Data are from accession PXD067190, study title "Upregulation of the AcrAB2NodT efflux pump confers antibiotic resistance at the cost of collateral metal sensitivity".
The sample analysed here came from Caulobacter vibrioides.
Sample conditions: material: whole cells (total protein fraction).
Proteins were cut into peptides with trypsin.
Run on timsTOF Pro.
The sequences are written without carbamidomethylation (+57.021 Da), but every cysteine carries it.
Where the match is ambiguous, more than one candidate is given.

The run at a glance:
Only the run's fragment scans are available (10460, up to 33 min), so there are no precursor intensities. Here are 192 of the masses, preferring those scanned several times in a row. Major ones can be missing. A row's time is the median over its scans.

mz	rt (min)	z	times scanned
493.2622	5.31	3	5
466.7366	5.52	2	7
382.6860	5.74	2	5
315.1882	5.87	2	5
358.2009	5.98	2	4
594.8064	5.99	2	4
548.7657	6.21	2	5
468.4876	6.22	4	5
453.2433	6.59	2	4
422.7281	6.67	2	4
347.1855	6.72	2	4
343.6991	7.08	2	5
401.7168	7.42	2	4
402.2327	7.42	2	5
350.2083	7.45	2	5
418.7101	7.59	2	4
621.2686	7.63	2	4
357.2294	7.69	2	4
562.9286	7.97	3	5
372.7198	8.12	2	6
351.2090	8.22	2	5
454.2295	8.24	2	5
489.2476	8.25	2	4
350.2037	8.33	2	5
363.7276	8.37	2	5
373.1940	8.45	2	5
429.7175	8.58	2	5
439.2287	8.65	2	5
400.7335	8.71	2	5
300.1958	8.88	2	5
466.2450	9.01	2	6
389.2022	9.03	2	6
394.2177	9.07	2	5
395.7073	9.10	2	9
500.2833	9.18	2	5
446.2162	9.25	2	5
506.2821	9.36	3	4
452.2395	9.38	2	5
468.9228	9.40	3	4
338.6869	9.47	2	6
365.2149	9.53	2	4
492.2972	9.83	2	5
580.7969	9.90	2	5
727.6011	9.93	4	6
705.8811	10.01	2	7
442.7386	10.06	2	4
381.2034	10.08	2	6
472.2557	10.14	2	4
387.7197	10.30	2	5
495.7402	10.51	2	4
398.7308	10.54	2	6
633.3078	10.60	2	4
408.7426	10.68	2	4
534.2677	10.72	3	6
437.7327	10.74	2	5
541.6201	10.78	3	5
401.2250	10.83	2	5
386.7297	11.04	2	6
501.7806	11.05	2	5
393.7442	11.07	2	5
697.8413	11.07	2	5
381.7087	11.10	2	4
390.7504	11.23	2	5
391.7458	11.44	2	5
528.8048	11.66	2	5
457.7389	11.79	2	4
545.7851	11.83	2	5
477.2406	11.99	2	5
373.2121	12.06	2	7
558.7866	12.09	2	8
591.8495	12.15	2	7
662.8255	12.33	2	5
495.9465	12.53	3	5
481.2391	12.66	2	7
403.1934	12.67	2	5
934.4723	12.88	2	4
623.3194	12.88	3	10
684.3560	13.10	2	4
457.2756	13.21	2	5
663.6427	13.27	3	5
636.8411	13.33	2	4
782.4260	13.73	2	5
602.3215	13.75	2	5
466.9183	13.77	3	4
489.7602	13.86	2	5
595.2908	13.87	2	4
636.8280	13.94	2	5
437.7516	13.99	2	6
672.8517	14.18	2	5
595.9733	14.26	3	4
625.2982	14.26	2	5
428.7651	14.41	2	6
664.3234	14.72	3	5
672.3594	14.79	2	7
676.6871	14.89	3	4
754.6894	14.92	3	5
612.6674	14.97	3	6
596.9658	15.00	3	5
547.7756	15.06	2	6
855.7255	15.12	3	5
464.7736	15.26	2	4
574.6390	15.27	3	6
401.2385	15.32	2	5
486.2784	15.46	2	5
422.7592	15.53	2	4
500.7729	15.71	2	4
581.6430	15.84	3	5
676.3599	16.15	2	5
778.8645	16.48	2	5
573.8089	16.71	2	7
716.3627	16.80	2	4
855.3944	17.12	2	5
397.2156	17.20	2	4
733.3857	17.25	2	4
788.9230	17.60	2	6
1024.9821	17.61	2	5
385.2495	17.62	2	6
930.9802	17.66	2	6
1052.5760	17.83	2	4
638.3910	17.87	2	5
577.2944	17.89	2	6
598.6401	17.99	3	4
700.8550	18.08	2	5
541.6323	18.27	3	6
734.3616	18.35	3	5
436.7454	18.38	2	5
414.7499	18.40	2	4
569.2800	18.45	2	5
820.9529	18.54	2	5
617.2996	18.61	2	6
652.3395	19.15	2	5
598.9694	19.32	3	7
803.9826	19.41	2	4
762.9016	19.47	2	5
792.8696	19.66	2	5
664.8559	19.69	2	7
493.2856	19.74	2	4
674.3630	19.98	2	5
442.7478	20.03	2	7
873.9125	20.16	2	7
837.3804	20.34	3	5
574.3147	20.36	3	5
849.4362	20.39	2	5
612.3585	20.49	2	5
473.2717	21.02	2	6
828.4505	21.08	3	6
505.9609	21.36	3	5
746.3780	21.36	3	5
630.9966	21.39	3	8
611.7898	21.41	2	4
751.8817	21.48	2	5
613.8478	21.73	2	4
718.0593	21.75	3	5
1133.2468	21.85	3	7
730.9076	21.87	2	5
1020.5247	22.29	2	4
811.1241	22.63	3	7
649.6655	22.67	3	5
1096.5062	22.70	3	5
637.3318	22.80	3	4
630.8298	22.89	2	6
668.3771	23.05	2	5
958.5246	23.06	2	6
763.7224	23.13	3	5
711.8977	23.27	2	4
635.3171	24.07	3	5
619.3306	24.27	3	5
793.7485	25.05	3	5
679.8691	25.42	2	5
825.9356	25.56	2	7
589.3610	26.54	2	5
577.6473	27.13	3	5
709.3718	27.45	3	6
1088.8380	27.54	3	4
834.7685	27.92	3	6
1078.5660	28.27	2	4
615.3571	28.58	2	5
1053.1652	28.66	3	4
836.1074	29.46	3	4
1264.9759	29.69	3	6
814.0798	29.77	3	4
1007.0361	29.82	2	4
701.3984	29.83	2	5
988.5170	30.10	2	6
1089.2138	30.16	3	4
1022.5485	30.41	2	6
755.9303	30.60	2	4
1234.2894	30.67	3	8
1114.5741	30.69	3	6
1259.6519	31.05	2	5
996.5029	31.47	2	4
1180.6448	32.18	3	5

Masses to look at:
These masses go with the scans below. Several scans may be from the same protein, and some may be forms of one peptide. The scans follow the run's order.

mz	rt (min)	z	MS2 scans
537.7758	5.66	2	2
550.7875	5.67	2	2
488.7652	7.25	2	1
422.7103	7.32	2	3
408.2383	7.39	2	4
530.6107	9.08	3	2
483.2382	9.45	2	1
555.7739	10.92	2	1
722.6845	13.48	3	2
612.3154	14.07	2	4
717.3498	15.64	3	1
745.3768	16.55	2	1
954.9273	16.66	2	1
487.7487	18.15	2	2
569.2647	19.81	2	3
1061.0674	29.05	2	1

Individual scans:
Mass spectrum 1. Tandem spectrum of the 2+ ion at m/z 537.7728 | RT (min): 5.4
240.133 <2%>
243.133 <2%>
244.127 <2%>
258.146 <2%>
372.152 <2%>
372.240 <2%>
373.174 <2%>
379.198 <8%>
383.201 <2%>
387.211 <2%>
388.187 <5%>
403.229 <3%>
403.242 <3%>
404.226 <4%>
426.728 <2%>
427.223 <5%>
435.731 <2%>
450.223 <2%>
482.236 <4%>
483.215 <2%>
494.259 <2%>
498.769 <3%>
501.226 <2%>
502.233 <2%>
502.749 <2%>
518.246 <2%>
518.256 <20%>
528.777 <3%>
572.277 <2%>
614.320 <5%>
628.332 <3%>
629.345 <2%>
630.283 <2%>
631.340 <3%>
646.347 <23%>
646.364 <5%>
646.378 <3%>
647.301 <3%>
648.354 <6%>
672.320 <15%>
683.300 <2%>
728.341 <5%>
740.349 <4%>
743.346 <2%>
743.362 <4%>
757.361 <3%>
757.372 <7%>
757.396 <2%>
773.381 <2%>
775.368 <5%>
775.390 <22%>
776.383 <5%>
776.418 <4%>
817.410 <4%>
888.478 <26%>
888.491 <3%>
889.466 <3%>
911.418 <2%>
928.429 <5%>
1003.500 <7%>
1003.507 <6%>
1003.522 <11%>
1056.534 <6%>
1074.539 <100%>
Sequence: ADLEKDAGQK
Match probability: 0.99
Other candidates: none
Ions assigned:
258.15	y2-NH3
372.15	internal DAGQ
373.17	internal EKD
379.20	y7-H2O++
403.23	y4
435.73	y8-H2O++
501.23	y5-NH3
518.26	y5
528.78	prec-H2O++
628.33	y6-H2O
646.35	y6
672.32	b6
743.36	b7
757.37	y7-H2O
775.39	y7
888.48	y8
911.42	b9-NH3
928.43	b9
1003.51	y9
1074.54	prec

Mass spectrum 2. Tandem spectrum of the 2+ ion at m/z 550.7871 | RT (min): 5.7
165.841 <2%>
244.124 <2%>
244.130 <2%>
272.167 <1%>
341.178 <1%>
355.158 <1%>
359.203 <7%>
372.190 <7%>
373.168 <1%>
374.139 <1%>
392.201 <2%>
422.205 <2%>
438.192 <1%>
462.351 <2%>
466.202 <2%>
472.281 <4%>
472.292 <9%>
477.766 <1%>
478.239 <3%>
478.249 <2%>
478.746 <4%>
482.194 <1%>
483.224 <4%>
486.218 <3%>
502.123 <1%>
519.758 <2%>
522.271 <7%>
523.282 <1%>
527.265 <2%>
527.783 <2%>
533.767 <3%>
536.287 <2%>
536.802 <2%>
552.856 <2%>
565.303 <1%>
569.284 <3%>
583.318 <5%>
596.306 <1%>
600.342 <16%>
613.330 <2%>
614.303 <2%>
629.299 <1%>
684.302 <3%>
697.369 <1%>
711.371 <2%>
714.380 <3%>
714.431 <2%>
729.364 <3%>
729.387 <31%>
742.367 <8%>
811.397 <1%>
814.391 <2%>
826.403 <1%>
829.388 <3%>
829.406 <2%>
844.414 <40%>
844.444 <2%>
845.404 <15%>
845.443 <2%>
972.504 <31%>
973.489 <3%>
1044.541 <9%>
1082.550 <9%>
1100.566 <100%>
Sequence: GAKDEQLSPR
Match probability: 0.99
Other candidates: none
Ions assigned:
244.13	internal KD
272.17	y2
355.16	b4-NH3
359.20	y3
372.19	b4
373.17	internal KDE
472.29	y4
478.25	y8-NH3++
483.22	b5-H2O
486.22	internal DEQL
522.27	y9++
583.32	y5-NH3
600.34	y5
629.30	b6
711.37	y6-H2O
714.38	a7
729.39	y6
742.37	b7
811.40	b8-H2O
826.40	y7-H2O
829.41	b8
844.41	y7
972.50	y8
1100.57	prec

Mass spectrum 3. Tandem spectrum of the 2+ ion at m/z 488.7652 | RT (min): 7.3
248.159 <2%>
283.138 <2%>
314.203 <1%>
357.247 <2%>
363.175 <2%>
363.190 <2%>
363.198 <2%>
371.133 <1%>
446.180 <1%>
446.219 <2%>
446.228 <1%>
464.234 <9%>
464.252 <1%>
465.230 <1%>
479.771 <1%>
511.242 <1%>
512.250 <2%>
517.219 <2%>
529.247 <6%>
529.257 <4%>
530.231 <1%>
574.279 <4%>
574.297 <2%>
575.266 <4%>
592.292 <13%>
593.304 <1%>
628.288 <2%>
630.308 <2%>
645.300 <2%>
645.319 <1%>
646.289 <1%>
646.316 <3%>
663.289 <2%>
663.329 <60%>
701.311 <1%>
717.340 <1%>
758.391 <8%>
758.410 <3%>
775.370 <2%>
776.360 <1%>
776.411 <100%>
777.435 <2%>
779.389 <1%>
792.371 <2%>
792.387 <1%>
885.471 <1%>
Sequence: TVIAQTDTK
Match probability: 0.99
Other candidates: none
Ions assigned:
248.16	y2
314.20	b3
363.19	y3
464.23	y4
574.28	y5-H2O
575.27	y5-NH3
592.29	y5
645.32	y6-H2O
663.33	y6
776.41	y7

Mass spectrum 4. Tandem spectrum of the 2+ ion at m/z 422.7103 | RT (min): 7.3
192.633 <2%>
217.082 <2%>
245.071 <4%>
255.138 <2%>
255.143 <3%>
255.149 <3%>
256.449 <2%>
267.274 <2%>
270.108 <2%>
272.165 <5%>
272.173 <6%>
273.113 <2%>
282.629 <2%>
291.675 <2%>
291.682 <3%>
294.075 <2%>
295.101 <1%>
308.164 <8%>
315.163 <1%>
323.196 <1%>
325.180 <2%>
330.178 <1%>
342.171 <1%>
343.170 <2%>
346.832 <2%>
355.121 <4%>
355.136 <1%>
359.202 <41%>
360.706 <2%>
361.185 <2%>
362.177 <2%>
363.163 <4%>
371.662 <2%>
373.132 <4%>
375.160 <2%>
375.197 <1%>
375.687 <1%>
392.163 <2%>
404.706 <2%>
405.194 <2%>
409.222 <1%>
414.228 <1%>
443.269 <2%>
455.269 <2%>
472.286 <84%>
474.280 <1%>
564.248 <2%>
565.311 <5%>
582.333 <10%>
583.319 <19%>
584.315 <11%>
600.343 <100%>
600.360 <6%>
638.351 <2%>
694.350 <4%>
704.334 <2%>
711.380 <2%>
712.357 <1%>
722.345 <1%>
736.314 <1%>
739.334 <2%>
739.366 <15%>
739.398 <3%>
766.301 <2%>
Relative to scan 2, the neutral mass is about 256.15 Da lighter. Shared peaks include scan 2's y2, y3, y4 and y5.
Sequence: DEQLSPR
Match probability: 0.99
Other candidates: none
Ions assigned:
217.08	a2
255.14	y2-NH3
272.17	y2
355.12	b3-H2O
359.20	y3
373.13	b3
472.29	y4
582.33	y5-H2O
583.32	y5-NH3
600.34	y5
711.38	y6-H2O
712.36	y6-NH3

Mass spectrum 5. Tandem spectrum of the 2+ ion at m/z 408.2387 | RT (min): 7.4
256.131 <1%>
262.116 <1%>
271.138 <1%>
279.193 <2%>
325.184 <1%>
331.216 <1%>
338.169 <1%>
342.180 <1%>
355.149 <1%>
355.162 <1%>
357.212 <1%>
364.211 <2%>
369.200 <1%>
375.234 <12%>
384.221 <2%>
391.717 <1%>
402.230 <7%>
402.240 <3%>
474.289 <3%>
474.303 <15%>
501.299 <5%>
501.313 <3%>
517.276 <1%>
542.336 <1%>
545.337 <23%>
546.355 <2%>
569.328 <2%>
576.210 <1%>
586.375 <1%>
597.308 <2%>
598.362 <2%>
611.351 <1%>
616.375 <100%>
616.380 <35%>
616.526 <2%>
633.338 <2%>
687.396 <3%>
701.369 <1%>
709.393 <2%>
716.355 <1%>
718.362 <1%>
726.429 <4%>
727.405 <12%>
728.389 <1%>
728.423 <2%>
Sequence: AQAAVISR
Match probability: 0.99
Other candidates: none
Ions assigned:
271.14	b3
342.18	b4
364.21	y7-NH3++
375.23	y3
474.30	y4
545.34	y5
598.36	y6-H2O
616.38	y6
726.43	y7-H2O
727.41	y7-NH3

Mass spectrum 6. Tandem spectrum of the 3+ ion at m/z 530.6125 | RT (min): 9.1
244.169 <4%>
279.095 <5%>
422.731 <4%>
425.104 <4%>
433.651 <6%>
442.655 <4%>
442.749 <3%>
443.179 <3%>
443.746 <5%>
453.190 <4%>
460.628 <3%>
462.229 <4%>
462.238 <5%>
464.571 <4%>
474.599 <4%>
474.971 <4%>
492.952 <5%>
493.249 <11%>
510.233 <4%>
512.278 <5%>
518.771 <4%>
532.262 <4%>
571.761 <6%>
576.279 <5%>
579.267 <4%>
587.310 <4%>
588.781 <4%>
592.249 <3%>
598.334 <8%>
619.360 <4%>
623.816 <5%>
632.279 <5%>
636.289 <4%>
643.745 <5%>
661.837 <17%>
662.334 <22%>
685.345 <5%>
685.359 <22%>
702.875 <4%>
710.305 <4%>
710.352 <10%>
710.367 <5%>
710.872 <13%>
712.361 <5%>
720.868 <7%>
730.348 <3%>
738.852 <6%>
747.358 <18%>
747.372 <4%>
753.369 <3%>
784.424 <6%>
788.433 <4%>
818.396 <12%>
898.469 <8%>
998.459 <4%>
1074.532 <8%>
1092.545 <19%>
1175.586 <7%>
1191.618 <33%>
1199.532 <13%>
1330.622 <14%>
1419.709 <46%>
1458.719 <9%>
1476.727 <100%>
Sequence: IGPMVGHNVSHSNIK
Match probability: 0.99
Other candidates: none
Ions assigned:
587.31	y11-H2O++
598.33	y5
636.29	internal PMVGHN
661.84	y12++
662.33	y12++ 13C
685.36	y6
710.37	y13++
730.35	y14-NH3++
784.42	y7
898.47	y8
1074.53	y10-H2O
1092.55	y10
1191.62	y11
1330.62	b13
1419.71	y13
1458.72	y14-H2O
1476.73	y14

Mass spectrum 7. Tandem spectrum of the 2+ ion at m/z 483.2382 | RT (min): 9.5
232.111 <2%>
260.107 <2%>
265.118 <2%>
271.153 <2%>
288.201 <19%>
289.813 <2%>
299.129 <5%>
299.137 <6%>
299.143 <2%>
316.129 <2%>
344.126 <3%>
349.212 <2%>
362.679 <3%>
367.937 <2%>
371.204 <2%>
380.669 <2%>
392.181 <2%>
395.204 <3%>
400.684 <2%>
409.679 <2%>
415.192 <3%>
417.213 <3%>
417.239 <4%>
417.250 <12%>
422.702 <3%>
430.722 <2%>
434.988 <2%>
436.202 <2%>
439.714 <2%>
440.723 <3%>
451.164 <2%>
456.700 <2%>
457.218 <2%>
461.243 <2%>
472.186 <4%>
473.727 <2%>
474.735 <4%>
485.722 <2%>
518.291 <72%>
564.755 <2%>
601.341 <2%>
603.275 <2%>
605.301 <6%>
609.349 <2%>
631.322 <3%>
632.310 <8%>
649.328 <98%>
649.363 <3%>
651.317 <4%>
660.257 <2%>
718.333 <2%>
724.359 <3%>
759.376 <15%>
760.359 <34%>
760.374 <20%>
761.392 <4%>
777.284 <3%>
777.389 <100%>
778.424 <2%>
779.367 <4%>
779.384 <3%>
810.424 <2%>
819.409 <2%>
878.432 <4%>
Sequence: STQMTELR
Match probability: 0.99
Other candidates: none
Ions assigned:
232.11	internal QM-CO
260.11	internal QM
288.20	y2
299.14	b3-H2O
417.25	y3
430.72	y7-H2O++
518.29	y4
631.32	y5-H2O
632.31	y5-NH3
649.33	y5
660.26	b6-H2O
759.38	y6-H2O
760.36	y6-NH3
777.39	y6
878.43	y7

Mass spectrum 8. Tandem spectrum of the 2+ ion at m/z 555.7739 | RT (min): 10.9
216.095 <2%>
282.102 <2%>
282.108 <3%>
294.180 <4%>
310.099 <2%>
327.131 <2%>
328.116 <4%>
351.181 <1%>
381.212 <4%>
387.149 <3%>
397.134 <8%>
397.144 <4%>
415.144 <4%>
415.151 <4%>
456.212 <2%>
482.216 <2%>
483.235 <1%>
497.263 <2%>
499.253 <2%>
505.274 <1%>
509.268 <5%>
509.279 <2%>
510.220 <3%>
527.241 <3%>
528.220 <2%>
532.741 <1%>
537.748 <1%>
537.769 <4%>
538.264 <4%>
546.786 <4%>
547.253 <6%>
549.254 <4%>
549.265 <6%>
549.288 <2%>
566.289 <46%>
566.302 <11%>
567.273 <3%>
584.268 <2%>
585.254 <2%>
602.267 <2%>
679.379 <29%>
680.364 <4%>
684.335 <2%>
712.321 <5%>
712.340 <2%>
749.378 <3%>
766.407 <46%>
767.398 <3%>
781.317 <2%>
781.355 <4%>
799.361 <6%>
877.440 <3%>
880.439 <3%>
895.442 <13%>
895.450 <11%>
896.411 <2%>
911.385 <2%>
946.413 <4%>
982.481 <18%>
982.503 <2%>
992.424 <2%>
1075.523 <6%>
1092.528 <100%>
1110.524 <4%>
Sequence: QSESLGQSFK
Match probability: 0.99
Other candidates: none
Ions assigned:
216.10	b2
294.18	y2
327.13	b3-H2O
328.12	b3-NH3
381.21	y3
415.14	b4-NH3
483.24	y9-NH3++
509.27	y4
527.24	b5-H2O
528.22	b5-NH3
547.25	prec-NH3++
549.27	y5-NH3
566.29	y5
584.27	b6-H2O
585.25	b6-NH3
602.27	b6
679.38	y6
712.32	b7-H2O
749.38	y7-NH3
766.41	y7
799.36	b8-H2O
877.44	y8-H2O
895.45	y8
946.41	b9-H2O
982.48	y9

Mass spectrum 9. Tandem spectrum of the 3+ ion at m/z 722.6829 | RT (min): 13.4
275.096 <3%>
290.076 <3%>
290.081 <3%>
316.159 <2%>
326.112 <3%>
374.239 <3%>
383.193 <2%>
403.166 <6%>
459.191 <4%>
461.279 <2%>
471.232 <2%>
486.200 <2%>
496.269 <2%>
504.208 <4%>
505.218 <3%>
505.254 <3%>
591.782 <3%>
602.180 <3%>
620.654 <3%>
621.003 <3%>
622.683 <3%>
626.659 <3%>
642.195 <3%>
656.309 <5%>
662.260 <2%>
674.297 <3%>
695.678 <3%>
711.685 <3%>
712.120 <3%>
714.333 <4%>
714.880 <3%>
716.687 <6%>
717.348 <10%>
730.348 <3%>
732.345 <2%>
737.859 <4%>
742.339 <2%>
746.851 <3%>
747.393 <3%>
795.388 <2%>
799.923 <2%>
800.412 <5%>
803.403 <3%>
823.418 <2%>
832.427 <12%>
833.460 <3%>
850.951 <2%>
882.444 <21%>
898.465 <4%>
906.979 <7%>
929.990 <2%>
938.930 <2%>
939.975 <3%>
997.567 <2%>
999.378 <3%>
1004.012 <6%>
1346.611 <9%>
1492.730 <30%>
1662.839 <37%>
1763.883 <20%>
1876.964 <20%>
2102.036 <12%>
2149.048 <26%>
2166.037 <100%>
Sequence: CELTGIGPM(ox)VGHNVSHSNIK
Match probability: 0.90
Other candidates: none
Ions assigned:
290.08	b2
374.24	y3
403.17	b3
461.28	y4
486.20	b4-H2O
504.21	b4
656.31	b6-H2O
716.69	prec-H2O+++
732.35	b14-H2O++
737.86	y14-H2O++
803.40	y15++
823.42	y16-NH3++
882.44	y17++
898.47	y8
929.99	y18-H2O++
1492.73	y14
1662.84	y16
1763.88	y17
1876.96	y18
2166.04	prec

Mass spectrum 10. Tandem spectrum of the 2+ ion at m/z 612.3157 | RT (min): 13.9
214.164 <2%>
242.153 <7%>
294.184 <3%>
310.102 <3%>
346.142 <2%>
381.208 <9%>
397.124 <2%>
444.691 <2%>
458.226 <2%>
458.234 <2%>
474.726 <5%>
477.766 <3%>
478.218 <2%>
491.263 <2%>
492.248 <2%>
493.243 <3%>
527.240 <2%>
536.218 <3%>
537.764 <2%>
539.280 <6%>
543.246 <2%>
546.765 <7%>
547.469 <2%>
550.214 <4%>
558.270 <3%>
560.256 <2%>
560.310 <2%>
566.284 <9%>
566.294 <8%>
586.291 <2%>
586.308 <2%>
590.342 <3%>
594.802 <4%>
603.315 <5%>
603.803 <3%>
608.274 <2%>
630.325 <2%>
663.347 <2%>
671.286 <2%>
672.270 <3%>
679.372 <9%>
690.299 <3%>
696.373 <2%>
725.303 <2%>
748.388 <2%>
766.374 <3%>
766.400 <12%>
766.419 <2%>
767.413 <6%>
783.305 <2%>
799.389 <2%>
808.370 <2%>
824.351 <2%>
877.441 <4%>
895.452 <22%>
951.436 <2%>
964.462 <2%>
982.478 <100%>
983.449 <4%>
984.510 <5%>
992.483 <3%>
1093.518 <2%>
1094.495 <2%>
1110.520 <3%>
Against scan 8, this peptide measures about 113.08 Da heavier. Recurring here: that scan's y2, y3, y5, y6, y7, y8 and y9.
Sequence: LQSESLGQSFK
Match probability: 0.99
Other candidates: none
Ions assigned:
242.15	b2
294.18	y2
381.21	y3
458.23	b4
491.26	y4-H2O
492.25	y4-NH3
527.24	b5-H2O
546.77	y10-H2O++
566.29	y5
603.32	prec-H2O++
603.80	prec-NH3++
679.37	y6
748.39	y7-H2O
766.40	y7
877.44	y8-H2O
895.45	y8
964.46	y9-H2O
982.48	y9
1093.52	y10-NH3

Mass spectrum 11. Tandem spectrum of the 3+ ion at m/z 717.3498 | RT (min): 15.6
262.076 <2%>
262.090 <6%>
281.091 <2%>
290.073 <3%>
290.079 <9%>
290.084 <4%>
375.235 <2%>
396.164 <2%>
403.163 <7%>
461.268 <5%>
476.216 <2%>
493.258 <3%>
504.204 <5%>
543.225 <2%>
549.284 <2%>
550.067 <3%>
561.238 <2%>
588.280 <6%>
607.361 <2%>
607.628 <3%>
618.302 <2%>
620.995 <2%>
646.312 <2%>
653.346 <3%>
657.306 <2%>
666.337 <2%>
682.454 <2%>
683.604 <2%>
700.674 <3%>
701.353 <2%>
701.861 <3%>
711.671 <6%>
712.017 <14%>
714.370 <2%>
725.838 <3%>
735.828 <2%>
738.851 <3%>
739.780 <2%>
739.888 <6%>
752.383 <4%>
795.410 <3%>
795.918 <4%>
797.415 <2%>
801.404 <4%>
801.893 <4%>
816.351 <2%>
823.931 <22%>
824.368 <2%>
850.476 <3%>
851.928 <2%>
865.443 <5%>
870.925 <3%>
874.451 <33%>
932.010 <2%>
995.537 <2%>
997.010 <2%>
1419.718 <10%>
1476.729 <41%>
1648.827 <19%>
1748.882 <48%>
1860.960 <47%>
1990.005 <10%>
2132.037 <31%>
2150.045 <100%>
Relative to scan 9, the neutral mass is about 16.00 Da lighter. Shared peaks include scan 9's b2, b3, b4 and y4. Moved by the same mass, divided by the ion's charge: that scan's y14 to 1476.73, y15++ to 795.41, y17++ to 874.45, y18 to 1860.96.
Sequence: CELTGIGPMVGHNVSHSNIK
Match probability: 0.90
Other candidates: none
Ions assigned:
262.09	a2
290.08	b2
403.16	b3
461.27	y4
476.22	a4
504.20	b4
543.23	b5-H2O
561.24	b5
621.00	y18+++
701.35	y13-H2O++
701.86	y13-H2O++ 13C
711.67	prec-NH3+++
795.41	y15++
795.92	y15++ 13C
823.93	y16++
865.44	y17-H2O++
874.45	y17++
1419.72	y13
1476.73	y14
1860.96	y18
1990.01	y19
2150.05	prec

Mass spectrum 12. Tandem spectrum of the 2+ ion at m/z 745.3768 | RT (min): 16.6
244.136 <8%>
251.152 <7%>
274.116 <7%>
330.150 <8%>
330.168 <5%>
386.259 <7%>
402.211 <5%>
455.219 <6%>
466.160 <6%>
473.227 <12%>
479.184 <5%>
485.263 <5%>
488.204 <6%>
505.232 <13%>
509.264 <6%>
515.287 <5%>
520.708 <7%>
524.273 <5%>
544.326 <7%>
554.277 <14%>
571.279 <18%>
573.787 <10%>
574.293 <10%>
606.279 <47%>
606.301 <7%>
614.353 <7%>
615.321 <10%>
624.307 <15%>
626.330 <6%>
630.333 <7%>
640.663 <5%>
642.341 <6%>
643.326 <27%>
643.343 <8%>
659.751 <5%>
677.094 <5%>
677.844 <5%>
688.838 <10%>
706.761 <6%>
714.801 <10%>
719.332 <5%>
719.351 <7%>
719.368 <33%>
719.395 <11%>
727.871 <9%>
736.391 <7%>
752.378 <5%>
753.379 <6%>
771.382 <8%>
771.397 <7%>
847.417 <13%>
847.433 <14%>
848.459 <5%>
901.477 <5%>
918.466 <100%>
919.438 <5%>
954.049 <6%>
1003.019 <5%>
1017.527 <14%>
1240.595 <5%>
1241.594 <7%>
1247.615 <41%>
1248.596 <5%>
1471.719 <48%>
Sequence: LETEVAQLTDQSR
Match probability: 0.99
Other candidates: none
Ions assigned:
244.14	y2-H2O
455.22	b4-H2O
473.23	b4
488.20	y4-NH3
505.23	y4
509.26	y9++
554.28	b5-H2O
573.79	y10++
574.29	y10++ 13C
606.28	y5
615.32	y11-H2O++
624.31	y11++
643.33	b6
688.84	y12++
719.37	y6
753.38	b7-H2O
771.38	b7
847.43	y7
918.47	y8
1017.53	y9
1247.62	y11

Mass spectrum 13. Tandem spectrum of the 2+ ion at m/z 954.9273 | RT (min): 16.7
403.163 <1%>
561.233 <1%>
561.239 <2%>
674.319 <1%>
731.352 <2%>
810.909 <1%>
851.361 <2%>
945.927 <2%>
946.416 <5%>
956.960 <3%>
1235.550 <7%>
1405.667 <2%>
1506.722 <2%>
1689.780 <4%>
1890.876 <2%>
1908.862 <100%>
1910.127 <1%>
Relative to scan 11, this peptide measures about 241.19 Da lighter. Shared peaks include that scan's b3 and b5. Shifted by that mass: scan 11's y14 to 1235.55 (y12 here).
Sequence: CELTGIGPMVGHNVSHSN
Match probability: 0.90
Other candidates: none
Ions assigned:
403.16	b3
561.23	b5
674.32	b6
731.35	b7
851.36	y8
945.93	prec-H2O++
946.42	prec-NH3++
1235.55	y12
1405.67	y14
1506.72	y15
1689.78	b16
1908.86	prec

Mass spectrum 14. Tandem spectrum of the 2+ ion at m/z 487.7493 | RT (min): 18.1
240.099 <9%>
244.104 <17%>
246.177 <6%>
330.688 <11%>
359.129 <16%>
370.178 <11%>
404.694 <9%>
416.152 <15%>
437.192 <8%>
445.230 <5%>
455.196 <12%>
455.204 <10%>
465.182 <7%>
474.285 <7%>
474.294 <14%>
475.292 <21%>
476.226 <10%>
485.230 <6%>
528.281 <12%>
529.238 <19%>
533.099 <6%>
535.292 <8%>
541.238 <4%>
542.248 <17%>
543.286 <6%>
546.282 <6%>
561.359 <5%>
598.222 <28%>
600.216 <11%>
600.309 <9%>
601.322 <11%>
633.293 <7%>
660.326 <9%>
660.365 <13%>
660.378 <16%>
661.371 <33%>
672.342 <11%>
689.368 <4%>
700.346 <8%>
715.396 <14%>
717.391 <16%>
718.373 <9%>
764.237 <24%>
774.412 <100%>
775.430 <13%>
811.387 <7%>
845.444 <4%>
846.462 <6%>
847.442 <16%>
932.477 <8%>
Sequence: EAGGWDLVK
Match probability: 0.99
Other candidates: none
Ions assigned:
240.10	b3-H2O
246.18	y2
330.69	y5++
474.29	y4
598.22	b6-H2O
660.38	y5
717.39	y6
774.41	y7
845.44	y8

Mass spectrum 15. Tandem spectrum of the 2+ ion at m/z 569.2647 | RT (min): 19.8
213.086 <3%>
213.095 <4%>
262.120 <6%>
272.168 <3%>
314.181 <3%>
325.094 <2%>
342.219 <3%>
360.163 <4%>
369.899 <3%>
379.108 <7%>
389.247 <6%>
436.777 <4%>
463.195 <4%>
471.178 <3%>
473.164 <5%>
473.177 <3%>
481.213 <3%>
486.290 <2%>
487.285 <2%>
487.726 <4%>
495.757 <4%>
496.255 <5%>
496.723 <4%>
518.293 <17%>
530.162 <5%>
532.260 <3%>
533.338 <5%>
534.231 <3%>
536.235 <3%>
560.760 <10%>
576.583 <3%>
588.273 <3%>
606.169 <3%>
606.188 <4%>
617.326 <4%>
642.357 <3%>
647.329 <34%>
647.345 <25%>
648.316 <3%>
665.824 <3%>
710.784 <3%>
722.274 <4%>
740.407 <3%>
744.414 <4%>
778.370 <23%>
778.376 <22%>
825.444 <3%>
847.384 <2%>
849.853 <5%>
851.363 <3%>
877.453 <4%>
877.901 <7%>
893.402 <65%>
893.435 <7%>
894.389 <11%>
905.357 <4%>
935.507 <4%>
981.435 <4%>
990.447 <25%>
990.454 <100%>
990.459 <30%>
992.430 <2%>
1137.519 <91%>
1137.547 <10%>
Sequence: FPDMEETLR
Match probability: 0.99
Other candidates: none
Ions assigned:
213.09	internal PD
389.25	y3
518.29	y4
647.33	y5
778.38	y6
893.40	y7
990.45	y8
1137.52	prec

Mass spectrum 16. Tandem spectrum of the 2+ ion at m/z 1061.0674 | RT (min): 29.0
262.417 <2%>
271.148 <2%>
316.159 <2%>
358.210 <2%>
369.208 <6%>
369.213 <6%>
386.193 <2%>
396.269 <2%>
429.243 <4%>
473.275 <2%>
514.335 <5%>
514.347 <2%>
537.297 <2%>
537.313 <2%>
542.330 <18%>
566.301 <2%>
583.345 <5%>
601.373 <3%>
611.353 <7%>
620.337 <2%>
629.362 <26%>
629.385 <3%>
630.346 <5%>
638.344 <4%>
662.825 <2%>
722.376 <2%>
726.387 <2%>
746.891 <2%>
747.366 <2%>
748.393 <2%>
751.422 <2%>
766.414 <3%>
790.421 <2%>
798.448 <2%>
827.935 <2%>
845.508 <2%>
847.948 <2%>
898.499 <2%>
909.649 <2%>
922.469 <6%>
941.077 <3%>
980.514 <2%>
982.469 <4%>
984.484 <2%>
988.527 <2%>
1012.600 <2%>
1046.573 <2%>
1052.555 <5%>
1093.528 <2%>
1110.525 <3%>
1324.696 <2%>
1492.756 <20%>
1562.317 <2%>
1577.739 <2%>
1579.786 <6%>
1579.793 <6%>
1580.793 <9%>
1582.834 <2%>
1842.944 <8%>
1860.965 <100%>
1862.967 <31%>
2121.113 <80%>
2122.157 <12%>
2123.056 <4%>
Relative to scan 10, this peptide measures about 897.50 Da heavier. Recurring here: scan 10's y5, y7 and y9.
Sequence: FLPALSPATLQSESLGQSFK
Match probability: 0.99
Other candidates: none
Ions assigned:
358.21	b3
369.21	internal PALS
429.24	b4
514.34	a5
537.30	internal PALSPA
542.33	b5
566.30	y5
611.35	b6-H2O
629.36	b6
746.89	y14++
748.39	y7-H2O
766.41	y7
898.50	b9
922.47	y18-NH3++
982.47	y9
1052.56	prec-NH3++
1093.53	y10-NH3
1110.53	y10
1324.70	y12
1492.76	y14
1579.79	y15
1580.79	y15 13C
1842.94	y18-H2O
1860.97	y18
2121.11	prec

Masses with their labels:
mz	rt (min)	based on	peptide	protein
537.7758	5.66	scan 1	ADLEKDAGQK	PspA/IM30 family protein (Q9A5T5)
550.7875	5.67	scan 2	GAKDEQLSPR	rpmB
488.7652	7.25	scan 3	TVIAQTDTK	PspA/IM30 family protein (Q9A5T5)
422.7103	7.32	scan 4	DEQLSPR	rpmB
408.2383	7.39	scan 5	AQAAVISR	PspA/IM30 family protein (Q9A5T5)
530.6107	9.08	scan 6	IGPMVGHNVSHSNIK	rpmB
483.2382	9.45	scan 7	STQMTELR	PspA/IM30 family protein (Q9A5T5)
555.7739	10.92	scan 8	QSESLGQSFK	rpmB
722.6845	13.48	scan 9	CELTGIGPM(ox)VGHNVSHSNIK	rpmB
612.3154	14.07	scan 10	LQSESLGQSFK	rpmB
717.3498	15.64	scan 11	CELTGIGPMVGHNVSHSNIK	rpmB
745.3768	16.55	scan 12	LETEVAQLTDQSR	PspA/IM30 family protein (Q9A5T5)
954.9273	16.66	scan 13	CELTGIGPMVGHNVSHSN	rpmB
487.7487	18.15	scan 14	EAGGWDLVK	thiG
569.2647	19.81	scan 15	FPDMEETLR	thiG
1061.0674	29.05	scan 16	FLPALSPATLQSESLGQSFK	rpmB

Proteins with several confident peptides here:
- Scans 1, 3, 5, 7 and 12: 5 peptides of PspA/IM30 family protein (CC_2362, Q9A5T5). These scans cover residues 59-71, 97-114, 122-130 and 150-157 of its 252 residues.
- Scans 2, 4, 6, 8, 9, 10, 11, 13 and 16: 8 peptides of Large ribosomal subunit protein bL28 (rpmB, Q9AAE1). These scans cover residues 5-24, 29-48 and 71-80 of its 99 residues.
- Scans 14 and 15: 2 peptides of Thiazole synthase (thiG, Q9A746). These scans cover residues 104-112 and 123-131 of its 269 residues.